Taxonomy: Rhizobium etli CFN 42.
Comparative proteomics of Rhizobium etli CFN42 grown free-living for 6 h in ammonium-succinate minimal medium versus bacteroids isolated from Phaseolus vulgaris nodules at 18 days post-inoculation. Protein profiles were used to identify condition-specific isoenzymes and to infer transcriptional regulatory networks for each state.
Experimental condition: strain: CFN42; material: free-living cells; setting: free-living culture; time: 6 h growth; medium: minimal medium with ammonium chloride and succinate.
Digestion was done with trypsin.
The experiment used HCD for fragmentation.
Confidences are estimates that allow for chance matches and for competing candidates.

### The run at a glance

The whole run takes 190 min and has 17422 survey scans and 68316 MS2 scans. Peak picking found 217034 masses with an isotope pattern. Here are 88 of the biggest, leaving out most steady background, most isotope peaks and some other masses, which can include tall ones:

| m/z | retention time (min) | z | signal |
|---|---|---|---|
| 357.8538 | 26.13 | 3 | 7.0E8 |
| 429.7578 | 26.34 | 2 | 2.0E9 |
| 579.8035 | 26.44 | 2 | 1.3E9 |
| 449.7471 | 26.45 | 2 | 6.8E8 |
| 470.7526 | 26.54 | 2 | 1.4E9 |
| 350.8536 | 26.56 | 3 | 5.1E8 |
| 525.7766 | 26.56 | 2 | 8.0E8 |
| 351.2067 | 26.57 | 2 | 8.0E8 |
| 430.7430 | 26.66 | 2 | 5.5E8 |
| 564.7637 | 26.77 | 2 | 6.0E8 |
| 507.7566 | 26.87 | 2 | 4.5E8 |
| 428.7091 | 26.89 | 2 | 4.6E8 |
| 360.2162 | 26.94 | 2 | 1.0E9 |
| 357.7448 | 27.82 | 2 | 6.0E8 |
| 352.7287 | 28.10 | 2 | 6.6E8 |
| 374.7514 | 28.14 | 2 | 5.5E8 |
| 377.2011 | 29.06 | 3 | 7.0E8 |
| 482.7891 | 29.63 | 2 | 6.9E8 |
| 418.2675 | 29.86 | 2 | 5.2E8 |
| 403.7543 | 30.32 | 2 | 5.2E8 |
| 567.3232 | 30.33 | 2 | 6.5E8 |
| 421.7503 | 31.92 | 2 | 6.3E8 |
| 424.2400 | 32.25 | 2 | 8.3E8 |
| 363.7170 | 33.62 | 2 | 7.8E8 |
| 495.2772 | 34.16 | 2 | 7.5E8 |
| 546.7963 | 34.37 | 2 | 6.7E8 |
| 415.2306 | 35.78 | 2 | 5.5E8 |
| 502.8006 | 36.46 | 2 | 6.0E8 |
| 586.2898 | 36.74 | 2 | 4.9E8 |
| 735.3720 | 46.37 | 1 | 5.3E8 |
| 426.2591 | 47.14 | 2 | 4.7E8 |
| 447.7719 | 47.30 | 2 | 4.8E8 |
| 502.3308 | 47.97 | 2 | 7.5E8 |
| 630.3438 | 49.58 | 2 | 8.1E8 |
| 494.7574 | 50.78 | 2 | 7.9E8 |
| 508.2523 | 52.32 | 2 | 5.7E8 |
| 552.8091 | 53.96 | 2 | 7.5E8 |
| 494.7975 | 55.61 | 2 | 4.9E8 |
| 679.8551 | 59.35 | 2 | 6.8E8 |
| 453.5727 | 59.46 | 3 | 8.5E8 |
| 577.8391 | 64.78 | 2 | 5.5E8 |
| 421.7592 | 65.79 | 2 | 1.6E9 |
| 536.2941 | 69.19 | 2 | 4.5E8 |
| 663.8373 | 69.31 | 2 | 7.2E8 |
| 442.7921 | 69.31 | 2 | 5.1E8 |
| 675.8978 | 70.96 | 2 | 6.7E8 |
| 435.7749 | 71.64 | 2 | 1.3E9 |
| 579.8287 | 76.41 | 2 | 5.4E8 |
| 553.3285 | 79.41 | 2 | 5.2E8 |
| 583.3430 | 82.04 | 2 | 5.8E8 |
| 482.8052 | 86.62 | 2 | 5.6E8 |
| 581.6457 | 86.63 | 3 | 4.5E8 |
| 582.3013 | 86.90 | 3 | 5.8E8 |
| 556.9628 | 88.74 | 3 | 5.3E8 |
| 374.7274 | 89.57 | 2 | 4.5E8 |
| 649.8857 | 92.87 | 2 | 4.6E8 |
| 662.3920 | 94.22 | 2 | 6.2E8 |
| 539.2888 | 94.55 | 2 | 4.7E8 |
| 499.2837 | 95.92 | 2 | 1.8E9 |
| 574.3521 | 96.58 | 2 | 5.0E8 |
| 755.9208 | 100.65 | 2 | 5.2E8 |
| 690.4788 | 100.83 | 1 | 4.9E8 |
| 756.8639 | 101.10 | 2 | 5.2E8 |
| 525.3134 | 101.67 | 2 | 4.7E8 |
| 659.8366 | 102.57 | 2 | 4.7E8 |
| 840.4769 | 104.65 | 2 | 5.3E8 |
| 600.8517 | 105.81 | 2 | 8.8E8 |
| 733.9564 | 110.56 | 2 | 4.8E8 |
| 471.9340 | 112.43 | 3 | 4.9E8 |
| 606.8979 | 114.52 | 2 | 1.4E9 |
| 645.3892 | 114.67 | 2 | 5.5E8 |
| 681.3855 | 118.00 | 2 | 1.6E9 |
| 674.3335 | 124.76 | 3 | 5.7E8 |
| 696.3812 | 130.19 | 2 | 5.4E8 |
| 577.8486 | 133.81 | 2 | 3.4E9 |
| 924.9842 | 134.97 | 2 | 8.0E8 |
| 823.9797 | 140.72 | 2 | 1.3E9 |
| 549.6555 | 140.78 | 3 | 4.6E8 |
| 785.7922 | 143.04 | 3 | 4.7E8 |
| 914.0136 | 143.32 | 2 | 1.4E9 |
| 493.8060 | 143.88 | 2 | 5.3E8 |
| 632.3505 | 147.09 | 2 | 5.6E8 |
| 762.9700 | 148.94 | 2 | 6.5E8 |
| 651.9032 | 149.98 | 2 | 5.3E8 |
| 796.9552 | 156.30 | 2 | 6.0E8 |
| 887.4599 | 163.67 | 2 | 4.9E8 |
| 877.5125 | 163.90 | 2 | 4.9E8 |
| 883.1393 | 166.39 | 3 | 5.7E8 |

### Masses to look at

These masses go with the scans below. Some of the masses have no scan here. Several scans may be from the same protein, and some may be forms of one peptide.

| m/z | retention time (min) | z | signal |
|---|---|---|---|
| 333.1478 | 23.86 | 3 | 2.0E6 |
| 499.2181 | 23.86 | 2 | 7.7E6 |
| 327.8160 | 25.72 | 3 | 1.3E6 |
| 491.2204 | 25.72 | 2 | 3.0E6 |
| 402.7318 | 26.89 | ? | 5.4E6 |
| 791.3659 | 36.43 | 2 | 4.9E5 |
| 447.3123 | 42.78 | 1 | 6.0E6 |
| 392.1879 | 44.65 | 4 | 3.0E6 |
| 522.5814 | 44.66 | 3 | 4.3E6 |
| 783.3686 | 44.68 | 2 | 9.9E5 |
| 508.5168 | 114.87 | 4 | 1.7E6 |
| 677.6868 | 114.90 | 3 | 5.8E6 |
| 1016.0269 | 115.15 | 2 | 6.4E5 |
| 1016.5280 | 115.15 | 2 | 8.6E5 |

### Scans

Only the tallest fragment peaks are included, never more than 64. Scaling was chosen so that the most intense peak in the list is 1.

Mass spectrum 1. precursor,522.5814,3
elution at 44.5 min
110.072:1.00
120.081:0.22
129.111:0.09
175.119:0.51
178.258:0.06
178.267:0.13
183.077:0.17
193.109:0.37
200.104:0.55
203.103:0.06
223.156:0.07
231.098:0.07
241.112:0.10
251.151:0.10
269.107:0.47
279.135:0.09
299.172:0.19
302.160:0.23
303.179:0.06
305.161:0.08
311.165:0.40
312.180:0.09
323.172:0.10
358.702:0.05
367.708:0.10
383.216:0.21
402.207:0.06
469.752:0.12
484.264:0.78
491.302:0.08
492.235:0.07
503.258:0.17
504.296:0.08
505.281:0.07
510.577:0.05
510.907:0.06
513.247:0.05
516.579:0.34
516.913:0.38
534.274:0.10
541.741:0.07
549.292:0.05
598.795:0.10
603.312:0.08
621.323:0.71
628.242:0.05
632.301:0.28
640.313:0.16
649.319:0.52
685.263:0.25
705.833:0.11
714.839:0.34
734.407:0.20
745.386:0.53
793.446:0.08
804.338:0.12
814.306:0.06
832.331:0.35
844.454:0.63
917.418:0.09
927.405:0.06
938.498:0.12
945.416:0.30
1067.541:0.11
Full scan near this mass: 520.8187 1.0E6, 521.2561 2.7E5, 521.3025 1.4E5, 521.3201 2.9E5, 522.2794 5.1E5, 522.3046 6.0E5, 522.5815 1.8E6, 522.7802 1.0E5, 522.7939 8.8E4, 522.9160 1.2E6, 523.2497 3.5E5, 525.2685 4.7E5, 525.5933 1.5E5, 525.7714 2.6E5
Rank 1: HMTEEGFLHTAHR
Reliability: high
From: Cytokinin riboside 5'-monophosphate phosphoribohydrolase (RHE_CH01417, Q2KAB6)
Fragment annotation:
110.07: imm. H
120.08: imm. F
175.12: y1
203.10: internal TE-CO
223.16: internal LH-CO
231.10: internal TE
241.11: a2
251.15: internal LH
269.11: b2
302.16: y5-H2O++
311.17: y5++
312.18: y2
358.70: y6-H2O++
367.71: y6++
383.22: y3
469.75: y8++
484.26: y4
516.58: prec-H2O+++
516.91: prec-H2O+++ 13C
534.27: y9++
541.74: b9++
598.80: y10++
603.31: y5-H2O
621.32: y5
628.24: b5
640.31: y11-H2O++
649.32: y11++
685.26: b6
705.83: y12-H2O++
714.84: y12++
734.41: y6
804.34: a7
832.33: b7
917.42: a8
927.41: b8-H2O
938.50: y8
945.42: b8
1067.54: y9
Likely interfering peptide: AQVLEAEGAR/2 at m/z 522.28, with b2 200.10, b3 299.17, y3 303.18, y5 503.26, y6 632.30, y7 745.39, y8 844.45

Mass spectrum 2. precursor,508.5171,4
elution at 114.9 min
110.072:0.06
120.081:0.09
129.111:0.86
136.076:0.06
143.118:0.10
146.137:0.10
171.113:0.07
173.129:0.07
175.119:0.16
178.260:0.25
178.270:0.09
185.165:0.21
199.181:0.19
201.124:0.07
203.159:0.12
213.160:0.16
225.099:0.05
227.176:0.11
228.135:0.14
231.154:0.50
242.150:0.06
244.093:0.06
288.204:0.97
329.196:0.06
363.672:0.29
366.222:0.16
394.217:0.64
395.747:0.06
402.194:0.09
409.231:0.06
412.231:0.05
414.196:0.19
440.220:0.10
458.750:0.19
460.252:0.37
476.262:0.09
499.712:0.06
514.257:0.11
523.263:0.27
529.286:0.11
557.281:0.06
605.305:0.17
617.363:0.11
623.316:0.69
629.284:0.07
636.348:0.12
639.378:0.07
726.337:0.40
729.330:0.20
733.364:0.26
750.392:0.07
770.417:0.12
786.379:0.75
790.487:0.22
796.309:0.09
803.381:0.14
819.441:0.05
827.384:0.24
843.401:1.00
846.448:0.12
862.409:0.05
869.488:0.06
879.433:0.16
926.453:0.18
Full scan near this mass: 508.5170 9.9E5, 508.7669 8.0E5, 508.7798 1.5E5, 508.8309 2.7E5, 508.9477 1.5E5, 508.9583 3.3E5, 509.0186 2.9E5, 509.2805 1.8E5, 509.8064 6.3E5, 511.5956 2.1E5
Rank 1: HSLGQLNELIVTPDMHAR
Reliability: high
From: Cytokinin riboside 5'-monophosphate phosphoribohydrolase (RHE_CH01417, Q2KAB6)
Fragment annotation:
110.07: imm. H
175.12: y1
225.10: b2
363.67: y6++
414.20: y7++
440.22: b8++
514.26: y4
523.26: b5
629.28: y5
636.35: b6
726.34: y6
733.36: b7-NH3
750.39: b7
827.38: y7
862.41: b8-NH3
879.43: b8
926.45: y8

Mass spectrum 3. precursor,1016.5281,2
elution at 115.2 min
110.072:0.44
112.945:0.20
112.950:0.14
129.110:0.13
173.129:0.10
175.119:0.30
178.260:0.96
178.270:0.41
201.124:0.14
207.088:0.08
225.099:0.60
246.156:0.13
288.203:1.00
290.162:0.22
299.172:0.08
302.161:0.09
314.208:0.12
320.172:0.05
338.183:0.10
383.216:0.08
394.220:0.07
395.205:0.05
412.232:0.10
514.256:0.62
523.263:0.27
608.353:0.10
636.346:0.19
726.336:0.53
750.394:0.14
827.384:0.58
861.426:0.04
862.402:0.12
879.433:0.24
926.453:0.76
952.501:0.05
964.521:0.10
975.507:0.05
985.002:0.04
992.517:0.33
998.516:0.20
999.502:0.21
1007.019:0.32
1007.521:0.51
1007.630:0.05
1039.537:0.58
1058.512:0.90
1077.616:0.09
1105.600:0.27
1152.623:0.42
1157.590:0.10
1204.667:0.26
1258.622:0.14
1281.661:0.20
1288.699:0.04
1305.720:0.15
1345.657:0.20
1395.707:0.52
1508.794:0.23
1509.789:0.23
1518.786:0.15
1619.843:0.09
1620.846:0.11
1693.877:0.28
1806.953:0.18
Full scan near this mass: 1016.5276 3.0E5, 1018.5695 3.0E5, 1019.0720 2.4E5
Rank 1: HSLGQLNELIVTPDMHAR isolated at M+1
Reliability: high
From: Cytokinin riboside 5'-monophosphate phosphoribohydrolase (RHE_CH01417, Q2KAB6)
Fragment annotation:
110.07: imm. H
173.13: internal SL-CO
175.12: y1
201.12: internal SL
207.09: b2-H2O
225.10: b2
246.16: y2
299.17: internal LGQ
314.21: internal IVT
320.17: b3-H2O
338.18: b3
383.22: y3
395.21: b4
514.26: y4
523.26: b5
608.35: a6
636.35: b6
726.34: y6
750.39: b7
827.38: y7
861.43: b8-H2O
862.40: b8-NH3
879.43: b8
926.45: y8
964.52: a9
992.52: b9
1007.02: prec-H2O++
1007.52: prec-NH3++
1039.54: y9
1105.60: b10
1152.62: y10
1204.67: b11
1281.66: y11
1288.70: b12-NH3
1305.72: b12
1395.71: y12
1508.79: y13
1509.79: y13 13C
1693.88: y15
1806.95: y16

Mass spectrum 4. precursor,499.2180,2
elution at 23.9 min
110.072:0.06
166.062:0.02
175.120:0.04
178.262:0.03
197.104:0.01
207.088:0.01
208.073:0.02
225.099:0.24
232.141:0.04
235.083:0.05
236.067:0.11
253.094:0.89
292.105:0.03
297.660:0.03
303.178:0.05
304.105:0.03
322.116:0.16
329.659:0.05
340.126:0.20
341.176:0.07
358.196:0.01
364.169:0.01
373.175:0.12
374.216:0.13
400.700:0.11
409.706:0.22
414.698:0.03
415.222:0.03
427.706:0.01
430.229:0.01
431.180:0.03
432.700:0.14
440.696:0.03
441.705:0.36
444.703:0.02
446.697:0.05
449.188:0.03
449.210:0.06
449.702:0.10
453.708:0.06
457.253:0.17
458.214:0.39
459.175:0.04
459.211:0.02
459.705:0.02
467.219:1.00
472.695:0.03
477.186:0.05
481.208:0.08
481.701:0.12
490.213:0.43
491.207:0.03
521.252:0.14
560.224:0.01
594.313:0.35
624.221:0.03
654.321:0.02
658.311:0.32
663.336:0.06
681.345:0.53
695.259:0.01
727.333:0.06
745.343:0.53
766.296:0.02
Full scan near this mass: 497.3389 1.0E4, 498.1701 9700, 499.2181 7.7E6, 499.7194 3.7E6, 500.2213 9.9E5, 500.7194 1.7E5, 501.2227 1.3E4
Rank 1: DHSHM[+15.9949]AAGR
Reliability: high
From: Cytokinin riboside 5'-monophosphate phosphoribohydrolase (RHE_CH01417, Q2KAB6)
Fragment annotation:
110.07: imm. H
175.12: y1
225.10: a2
232.14: y2
235.08: b2-H2O
253.09: b2
297.66: y6-CH4SO++
303.18: y3
322.12: b3-H2O
329.66: y6++
340.13: b3
341.18: y7-CH4SO++
364.17: y7-H2O++
373.18: y7++
374.22: y4
409.71: y8-CH4SO++
432.70: y8-H2O++
441.71: y8++
449.19: a4
457.25: y5-CH4SO
459.18: b4-H2O
467.22: prec-CH4SO++
477.19: b4
490.21: prec-H2O++
521.25: y5
560.22: b5-CH4SO
594.31: y6-CH4SO
624.22: b5
658.31: y6
681.35: y7-CH4SO
695.26: b6
727.33: y7-H2O
745.34: y7
766.30: b7

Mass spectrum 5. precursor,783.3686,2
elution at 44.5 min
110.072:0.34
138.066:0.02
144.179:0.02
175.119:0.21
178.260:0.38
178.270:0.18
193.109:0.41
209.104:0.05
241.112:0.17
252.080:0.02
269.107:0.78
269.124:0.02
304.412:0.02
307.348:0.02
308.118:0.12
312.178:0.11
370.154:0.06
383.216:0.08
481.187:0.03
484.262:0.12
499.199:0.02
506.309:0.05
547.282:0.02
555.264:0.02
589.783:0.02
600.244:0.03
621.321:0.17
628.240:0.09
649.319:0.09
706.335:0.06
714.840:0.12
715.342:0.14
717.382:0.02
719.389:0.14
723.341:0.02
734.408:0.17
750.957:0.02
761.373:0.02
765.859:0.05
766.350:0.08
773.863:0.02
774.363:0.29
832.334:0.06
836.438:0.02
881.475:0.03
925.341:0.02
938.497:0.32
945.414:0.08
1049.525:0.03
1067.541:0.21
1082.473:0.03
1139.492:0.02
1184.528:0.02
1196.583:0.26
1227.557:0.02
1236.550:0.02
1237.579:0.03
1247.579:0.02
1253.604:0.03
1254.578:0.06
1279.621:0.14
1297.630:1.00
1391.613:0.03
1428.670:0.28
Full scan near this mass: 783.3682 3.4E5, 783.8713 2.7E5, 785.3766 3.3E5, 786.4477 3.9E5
Same neutral mass as scan 1, in a different charge state and at about the same time. The peaks in common include scan 1's y3, y4, y5, y6, y8, y9, y11++ and y12++.
Rank 1: HMTEEGFLHTAHR
Reliability: high
From: Cytokinin riboside 5'-monophosphate phosphoribohydrolase (RHE_CH01417, Q2KAB6)
Fragment annotation:
110.07: imm. H
175.12: y1
209.10: internal AH
241.11: a2
269.11: b2
312.18: y2
370.15: b3
383.22: y3
481.19: b4-H2O
484.26: y4
499.20: b4
600.24: a5
621.32: y5
628.24: b5
649.32: y11++
714.84: y12++
715.34: y12++ 13C
717.38: y6-NH3
734.41: y6
774.36: prec-H2O++
832.33: b7
881.48: y7
938.50: y8
945.41: b8
1049.53: y9-H2O
1067.54: y9
1082.47: b9
1196.58: y10
1236.55: b11-H2O
1279.62: y11-H2O
1297.63: y11
1391.61: b12
1428.67: y12

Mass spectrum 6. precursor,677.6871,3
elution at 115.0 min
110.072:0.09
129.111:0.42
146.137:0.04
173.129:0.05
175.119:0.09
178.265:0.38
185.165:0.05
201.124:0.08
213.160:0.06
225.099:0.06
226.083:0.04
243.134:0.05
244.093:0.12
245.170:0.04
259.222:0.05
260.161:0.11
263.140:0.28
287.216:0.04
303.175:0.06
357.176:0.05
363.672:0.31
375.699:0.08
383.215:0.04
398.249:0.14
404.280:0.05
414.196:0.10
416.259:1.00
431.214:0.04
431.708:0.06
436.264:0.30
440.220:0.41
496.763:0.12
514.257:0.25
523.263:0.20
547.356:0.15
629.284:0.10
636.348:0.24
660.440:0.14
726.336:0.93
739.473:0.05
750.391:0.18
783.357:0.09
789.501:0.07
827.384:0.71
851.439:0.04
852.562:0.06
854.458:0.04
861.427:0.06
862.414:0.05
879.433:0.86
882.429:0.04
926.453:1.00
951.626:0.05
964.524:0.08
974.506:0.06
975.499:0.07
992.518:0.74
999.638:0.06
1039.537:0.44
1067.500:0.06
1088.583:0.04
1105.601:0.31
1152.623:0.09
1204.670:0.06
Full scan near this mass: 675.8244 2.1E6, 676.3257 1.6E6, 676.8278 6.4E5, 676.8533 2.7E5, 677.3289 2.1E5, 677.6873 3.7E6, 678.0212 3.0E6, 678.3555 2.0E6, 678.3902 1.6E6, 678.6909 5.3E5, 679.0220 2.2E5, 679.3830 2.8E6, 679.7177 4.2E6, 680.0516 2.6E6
The same neutral mass as scan 2, at another charge and at about the same time. The peaks in common include scan 2's y1, y4, y5, y6, y6++, y7, y7++ and y8.
Rank 1: HSLGQLNELIVTPDMHAR
Reliability: high
From: Cytokinin riboside 5'-monophosphate phosphoribohydrolase (RHE_CH01417, Q2KAB6)
Fragment annotation:
110.07: imm. H
173.13: internal SL-CO
175.12: y1
185.17: internal IV-CO
201.12: internal SL
213.16: internal IV
225.10: b2
226.08: internal NE-H2O
243.13: internal EL
244.09: internal NE
357.18: internal LNE
363.67: y6++
375.70: b7++
383.22: y3
414.20: y7++
431.21: b8-H2O++
431.71: b8-NH3++
440.22: b8++
496.76: b9++
514.26: y4
523.26: b5
629.28: y5
636.35: b6
726.34: y6
750.39: b7
827.38: y7
851.44: a8
861.43: b8-H2O
862.41: b8-NH3
879.43: b8
926.45: y8
964.52: a9
974.51: b9-H2O
975.50: b9-NH3
992.52: b9
1039.54: y9
1088.58: b10-NH3
1105.60: b10
1152.62: y10
1204.67: b11

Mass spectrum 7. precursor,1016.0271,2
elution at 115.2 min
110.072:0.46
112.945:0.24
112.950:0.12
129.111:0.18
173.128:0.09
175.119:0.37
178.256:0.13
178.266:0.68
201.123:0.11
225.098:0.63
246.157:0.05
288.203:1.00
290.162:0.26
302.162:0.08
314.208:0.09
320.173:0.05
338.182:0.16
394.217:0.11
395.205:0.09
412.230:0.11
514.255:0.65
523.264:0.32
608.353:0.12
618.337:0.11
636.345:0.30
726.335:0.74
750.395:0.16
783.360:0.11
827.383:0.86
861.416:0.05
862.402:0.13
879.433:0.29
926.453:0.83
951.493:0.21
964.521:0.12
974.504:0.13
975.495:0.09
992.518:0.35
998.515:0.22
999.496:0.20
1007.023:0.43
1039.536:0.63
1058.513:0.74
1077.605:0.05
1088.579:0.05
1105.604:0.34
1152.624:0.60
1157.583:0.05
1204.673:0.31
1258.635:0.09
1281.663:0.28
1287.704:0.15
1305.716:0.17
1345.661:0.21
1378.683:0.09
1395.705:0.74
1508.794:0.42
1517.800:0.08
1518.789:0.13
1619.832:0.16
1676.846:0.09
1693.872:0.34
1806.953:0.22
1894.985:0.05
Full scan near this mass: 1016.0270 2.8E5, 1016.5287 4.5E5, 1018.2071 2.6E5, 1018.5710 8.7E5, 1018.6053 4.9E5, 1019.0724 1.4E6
The same neutral mass as scan 6, in a different charge state and at about the same time. Recurring here: that scan's b11, y1, y4, y6, y7, y8, y9 and y10.
Rank 1: HSLGQLNELIVTPDMHAR
Reliability: high
From: Cytokinin riboside 5'-monophosphate phosphoribohydrolase (RHE_CH01417, Q2KAB6)
Fragment annotation:
110.07: imm. H
173.13: internal SL-CO
175.12: y1
201.12: internal SL
225.10: b2
246.16: y2
314.21: internal IVT
320.17: b3-H2O
338.18: b3
395.21: b4
514.26: y4
523.26: b5
608.35: a6
618.34: b6-H2O
636.35: b6
726.34: y6
750.40: b7
827.38: y7
861.42: b8-H2O
862.40: b8-NH3
879.43: b8
926.45: y8
964.52: a9
974.50: b9-H2O
975.50: b9-NH3
992.52: b9
1007.02: prec-H2O++
1039.54: y9
1077.61: a10
1088.58: b10-NH3
1105.60: b10
1152.62: y10
1204.67: b11
1281.66: y11
1287.70: b12-H2O
1305.72: b12
1378.68: y12-NH3
1395.71: y12
1508.79: y13
1517.80: b14
1619.83: y14-NH3
1676.85: y15-NH3
1693.87: y15
1806.95: y16

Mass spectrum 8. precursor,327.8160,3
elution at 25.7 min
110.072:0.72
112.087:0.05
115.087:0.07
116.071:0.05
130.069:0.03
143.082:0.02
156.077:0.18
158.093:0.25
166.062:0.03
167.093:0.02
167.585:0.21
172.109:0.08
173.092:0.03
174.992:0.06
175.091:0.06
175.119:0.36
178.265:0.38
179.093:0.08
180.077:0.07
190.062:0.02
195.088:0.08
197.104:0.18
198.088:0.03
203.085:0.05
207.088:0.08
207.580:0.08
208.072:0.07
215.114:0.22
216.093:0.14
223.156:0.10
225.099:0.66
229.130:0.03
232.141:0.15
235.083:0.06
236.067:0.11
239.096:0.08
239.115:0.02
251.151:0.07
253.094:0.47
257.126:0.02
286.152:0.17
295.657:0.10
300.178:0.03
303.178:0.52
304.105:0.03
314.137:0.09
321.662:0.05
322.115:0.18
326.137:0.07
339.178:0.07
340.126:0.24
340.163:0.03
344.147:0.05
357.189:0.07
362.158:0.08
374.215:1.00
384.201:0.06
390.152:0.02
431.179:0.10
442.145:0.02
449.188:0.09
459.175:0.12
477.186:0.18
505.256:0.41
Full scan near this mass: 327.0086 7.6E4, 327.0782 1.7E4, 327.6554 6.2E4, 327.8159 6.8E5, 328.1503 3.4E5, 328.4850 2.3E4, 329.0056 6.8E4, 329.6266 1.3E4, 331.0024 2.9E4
Against scan 4, this peptide measures about 16.00 Da lighter. Shared peaks include scan 4's b2, b3, b4, y1, y2, y3 and y4. Moved by the same mass, divided by the ion's charge: that scan's y5 to 505.26, y6++ to 321.66.
Rank 1: DHSHMAAGR
Reliability: high
From: Cytokinin riboside 5'-monophosphate phosphoribohydrolase (RHE_CH01417, Q2KAB6)
Fragment annotation:
110.07: imm. H
112.09: imm. R-NH3
115.09: internal AA-CO
143.08: internal AA
158.09: y1-NH3
175.09: internal MA-CO
175.12: y1
203.09: internal MA
215.11: y2-NH3
225.10: a2
232.14: y2
235.08: b2-H2O
239.10: b4++
253.09: b2
286.15: y3-NH3
303.18: y3
321.66: y6++
322.12: b3-H2O
340.13: b3
344.15: internal HSH-H2O
357.19: y4-NH3
362.16: internal HSH
374.22: y4
449.19: a4
459.18: b4-H2O
477.19: b4
505.26: y5

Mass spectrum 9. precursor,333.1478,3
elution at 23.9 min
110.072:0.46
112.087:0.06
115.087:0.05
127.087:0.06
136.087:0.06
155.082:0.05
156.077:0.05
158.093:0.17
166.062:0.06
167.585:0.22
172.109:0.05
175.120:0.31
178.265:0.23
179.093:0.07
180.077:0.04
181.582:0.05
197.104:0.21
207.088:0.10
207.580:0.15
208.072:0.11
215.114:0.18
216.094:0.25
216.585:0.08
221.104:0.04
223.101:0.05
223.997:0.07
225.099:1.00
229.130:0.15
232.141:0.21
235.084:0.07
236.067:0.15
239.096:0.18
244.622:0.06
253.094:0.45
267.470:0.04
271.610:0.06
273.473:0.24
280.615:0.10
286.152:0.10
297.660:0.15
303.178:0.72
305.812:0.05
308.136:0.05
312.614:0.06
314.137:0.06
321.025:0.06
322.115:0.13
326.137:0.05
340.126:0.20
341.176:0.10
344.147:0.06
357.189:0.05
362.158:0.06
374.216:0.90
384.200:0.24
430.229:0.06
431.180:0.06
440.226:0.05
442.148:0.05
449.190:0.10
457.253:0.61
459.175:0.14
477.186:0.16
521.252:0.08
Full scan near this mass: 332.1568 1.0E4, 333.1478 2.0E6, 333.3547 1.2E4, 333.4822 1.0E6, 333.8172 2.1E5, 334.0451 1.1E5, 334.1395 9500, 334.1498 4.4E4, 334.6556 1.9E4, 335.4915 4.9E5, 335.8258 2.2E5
Same neutral mass as scan 4, at another charge and at about the same time. Recurring here: scan 4's b2, b3, b4, y1, y2, y3, y4 and y5.
Rank 1: DHSHM[+15.9949]AAGR
Reliability: high
From: Cytokinin riboside 5'-monophosphate phosphoribohydrolase (RHE_CH01417, Q2KAB6)
Fragment annotation:
110.07: imm. H
112.09: imm. R-NH3
158.09: y1-NH3
175.12: y1
215.11: y2-NH3
225.10: a2
232.14: y2
235.08: b2-H2O
239.10: b4++
253.09: b2
286.15: y3-NH3
303.18: y3
312.61: b5++
322.12: b3-H2O
340.13: b3
344.15: internal HSH-H2O
357.19: y4-NH3
362.16: internal HSH
374.22: y4
449.19: a4
457.25: y5-CH4SO
459.18: b4-H2O
477.19: b4
521.25: y5

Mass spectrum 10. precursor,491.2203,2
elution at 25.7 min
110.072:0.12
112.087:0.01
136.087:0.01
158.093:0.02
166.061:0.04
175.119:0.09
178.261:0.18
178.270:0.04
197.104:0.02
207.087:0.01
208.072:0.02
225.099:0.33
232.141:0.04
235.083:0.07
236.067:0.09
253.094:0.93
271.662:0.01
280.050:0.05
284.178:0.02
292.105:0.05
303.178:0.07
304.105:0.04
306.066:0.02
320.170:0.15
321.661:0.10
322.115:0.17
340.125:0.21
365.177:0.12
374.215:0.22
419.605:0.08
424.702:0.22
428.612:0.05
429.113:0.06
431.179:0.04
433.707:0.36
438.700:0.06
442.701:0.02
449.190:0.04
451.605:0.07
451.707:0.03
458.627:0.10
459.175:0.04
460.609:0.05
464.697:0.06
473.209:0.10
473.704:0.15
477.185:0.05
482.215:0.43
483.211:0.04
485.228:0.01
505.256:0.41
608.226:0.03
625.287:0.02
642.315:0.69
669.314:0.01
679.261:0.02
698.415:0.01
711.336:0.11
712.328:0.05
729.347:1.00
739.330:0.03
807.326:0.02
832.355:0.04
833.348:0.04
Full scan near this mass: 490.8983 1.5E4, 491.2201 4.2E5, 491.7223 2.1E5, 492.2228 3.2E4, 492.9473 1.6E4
The same neutral mass as scan 8, at another charge and at about the same time. The peaks in common include that scan's b3, b4, y1, y2, y3, y4, y5 and y6++.
Rank 1: DHSHMAAGR
Reliability: high
From: Cytokinin riboside 5'-monophosphate phosphoribohydrolase (RHE_CH01417, Q2KAB6)
Fragment annotation:
110.07: imm. H
112.09: imm. R-NH3
158.09: y1-NH3
175.12: y1
225.10: a2
232.14: y2
235.08: b2-H2O
253.09: b2
303.18: y3
321.66: y6++
322.12: b3-H2O
340.13: b3
365.18: y7++
374.22: y4
424.70: y8-H2O++
433.71: y8++
449.19: a4
459.18: b4-H2O
477.19: b4
482.22: prec-H2O++
505.26: y5
608.23: b5
625.29: y6-NH3
642.32: y6
679.26: b6
711.34: y7-H2O
729.35: y7
807.33: b8

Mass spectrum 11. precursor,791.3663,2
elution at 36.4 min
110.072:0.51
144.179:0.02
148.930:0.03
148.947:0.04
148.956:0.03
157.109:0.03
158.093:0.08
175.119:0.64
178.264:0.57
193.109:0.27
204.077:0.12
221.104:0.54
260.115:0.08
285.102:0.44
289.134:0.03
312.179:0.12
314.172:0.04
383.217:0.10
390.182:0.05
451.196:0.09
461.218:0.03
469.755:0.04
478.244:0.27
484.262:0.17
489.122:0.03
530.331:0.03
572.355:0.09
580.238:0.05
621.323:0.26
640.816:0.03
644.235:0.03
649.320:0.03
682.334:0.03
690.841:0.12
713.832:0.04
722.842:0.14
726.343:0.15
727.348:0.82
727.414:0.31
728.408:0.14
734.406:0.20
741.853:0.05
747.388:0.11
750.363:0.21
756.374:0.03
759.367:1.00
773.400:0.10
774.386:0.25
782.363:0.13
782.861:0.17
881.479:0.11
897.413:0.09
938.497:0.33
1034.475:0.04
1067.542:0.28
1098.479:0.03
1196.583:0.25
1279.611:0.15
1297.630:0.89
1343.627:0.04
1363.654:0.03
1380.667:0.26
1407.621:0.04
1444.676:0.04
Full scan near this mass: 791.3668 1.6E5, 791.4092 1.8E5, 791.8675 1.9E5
Relative to scan 5, this peptide measures about 16.00 Da heavier. The peaks in common include scan 5's y5, y6, y7, y8, y9, y10, y11 and y11++. Shifted by that mass: that scan's b2 to 285.10, b5 to 644.24, b9 to 1098.48, b12 to 1407.62, y12 to 1444.68.
Rank 1: HM[+15.9949]TEEGFLHTAHR
Reliability: high
From: Cytokinin riboside 5'-monophosphate phosphoribohydrolase (RHE_CH01417, Q2KAB6)
Fragment annotation:
110.07: imm. H
157.11: y1-H2O
158.09: y1-NH3
175.12: y1
221.10: b2-CH4SO
285.10: b2
312.18: y2
383.22: y3
451.20: b4-CH4SO
469.76: y8++
484.26: y4
580.24: b5-CH4SO
621.32: y5
644.24: b5
649.32: y11++
690.84: y12-CH4SO++
713.83: y12-H2O++
722.84: y12++
734.41: y6
759.37: prec-CH4SO++
782.36: prec-H2O++
782.86: prec-NH3++
881.48: y7
897.41: b8-CH4SO
938.50: y8
1034.48: b9-CH4SO
1067.54: y9
1098.48: b9
1196.58: y10
1279.61: y11-H2O
1297.63: y11
1380.67: y12-CH4SO
1407.62: b12
1444.68: y12

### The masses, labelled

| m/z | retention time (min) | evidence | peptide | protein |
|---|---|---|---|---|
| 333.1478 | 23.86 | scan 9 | DHSHM[+15.9949]AAGR | Cytokinin riboside 5'-monophosphate phosphoribohydrolase (Q2KAB6) |
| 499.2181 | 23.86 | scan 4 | DHSHM[+15.9949]AAGR | Cytokinin riboside 5'-monophosphate phosphoribohydrolase (Q2KAB6) |
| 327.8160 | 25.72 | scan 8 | DHSHMAAGR | Cytokinin riboside 5'-monophosphate phosphoribohydrolase (Q2KAB6) |
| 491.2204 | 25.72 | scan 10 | DHSHMAAGR | Cytokinin riboside 5'-monophosphate phosphoribohydrolase (Q2KAB6) |
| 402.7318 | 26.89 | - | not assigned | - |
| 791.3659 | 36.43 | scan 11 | HM[+15.9949]TEEGFLHTAHR | Cytokinin riboside 5'-monophosphate phosphoribohydrolase (Q2KAB6) |
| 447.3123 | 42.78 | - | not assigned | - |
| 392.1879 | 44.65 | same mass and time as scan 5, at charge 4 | HMTEEGFLHTAHR | Cytokinin riboside 5'-monophosphate phosphoribohydrolase (Q2KAB6) |
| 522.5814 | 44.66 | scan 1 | HMTEEGFLHTAHR | Cytokinin riboside 5'-monophosphate phosphoribohydrolase (Q2KAB6) |
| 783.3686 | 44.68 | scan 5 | HMTEEGFLHTAHR | Cytokinin riboside 5'-monophosphate phosphoribohydrolase (Q2KAB6) |
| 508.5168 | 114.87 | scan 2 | HSLGQLNELIVTPDMHAR | Cytokinin riboside 5'-monophosphate phosphoribohydrolase (Q2KAB6) |
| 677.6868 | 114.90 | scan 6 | HSLGQLNELIVTPDMHAR | Cytokinin riboside 5'-monophosphate phosphoribohydrolase (Q2KAB6) |
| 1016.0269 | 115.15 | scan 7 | HSLGQLNELIVTPDMHAR | Cytokinin riboside 5'-monophosphate phosphoribohydrolase (Q2KAB6) |
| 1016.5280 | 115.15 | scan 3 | HSLGQLNELIVTPDMHAR isolated at M+1 | Cytokinin riboside 5'-monophosphate phosphoribohydrolase (Q2KAB6) |

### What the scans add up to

- Scans 1, 2, 3, 4, 5, 6, 7, 8, 9, 10 and 11: 3 peptides of Cytokinin riboside 5'-monophosphate phosphoribohydrolase (RHE_CH01417, Q2KAB6). These scans cover residues 22-30, 83-100 and 158-170 of its 207 residues.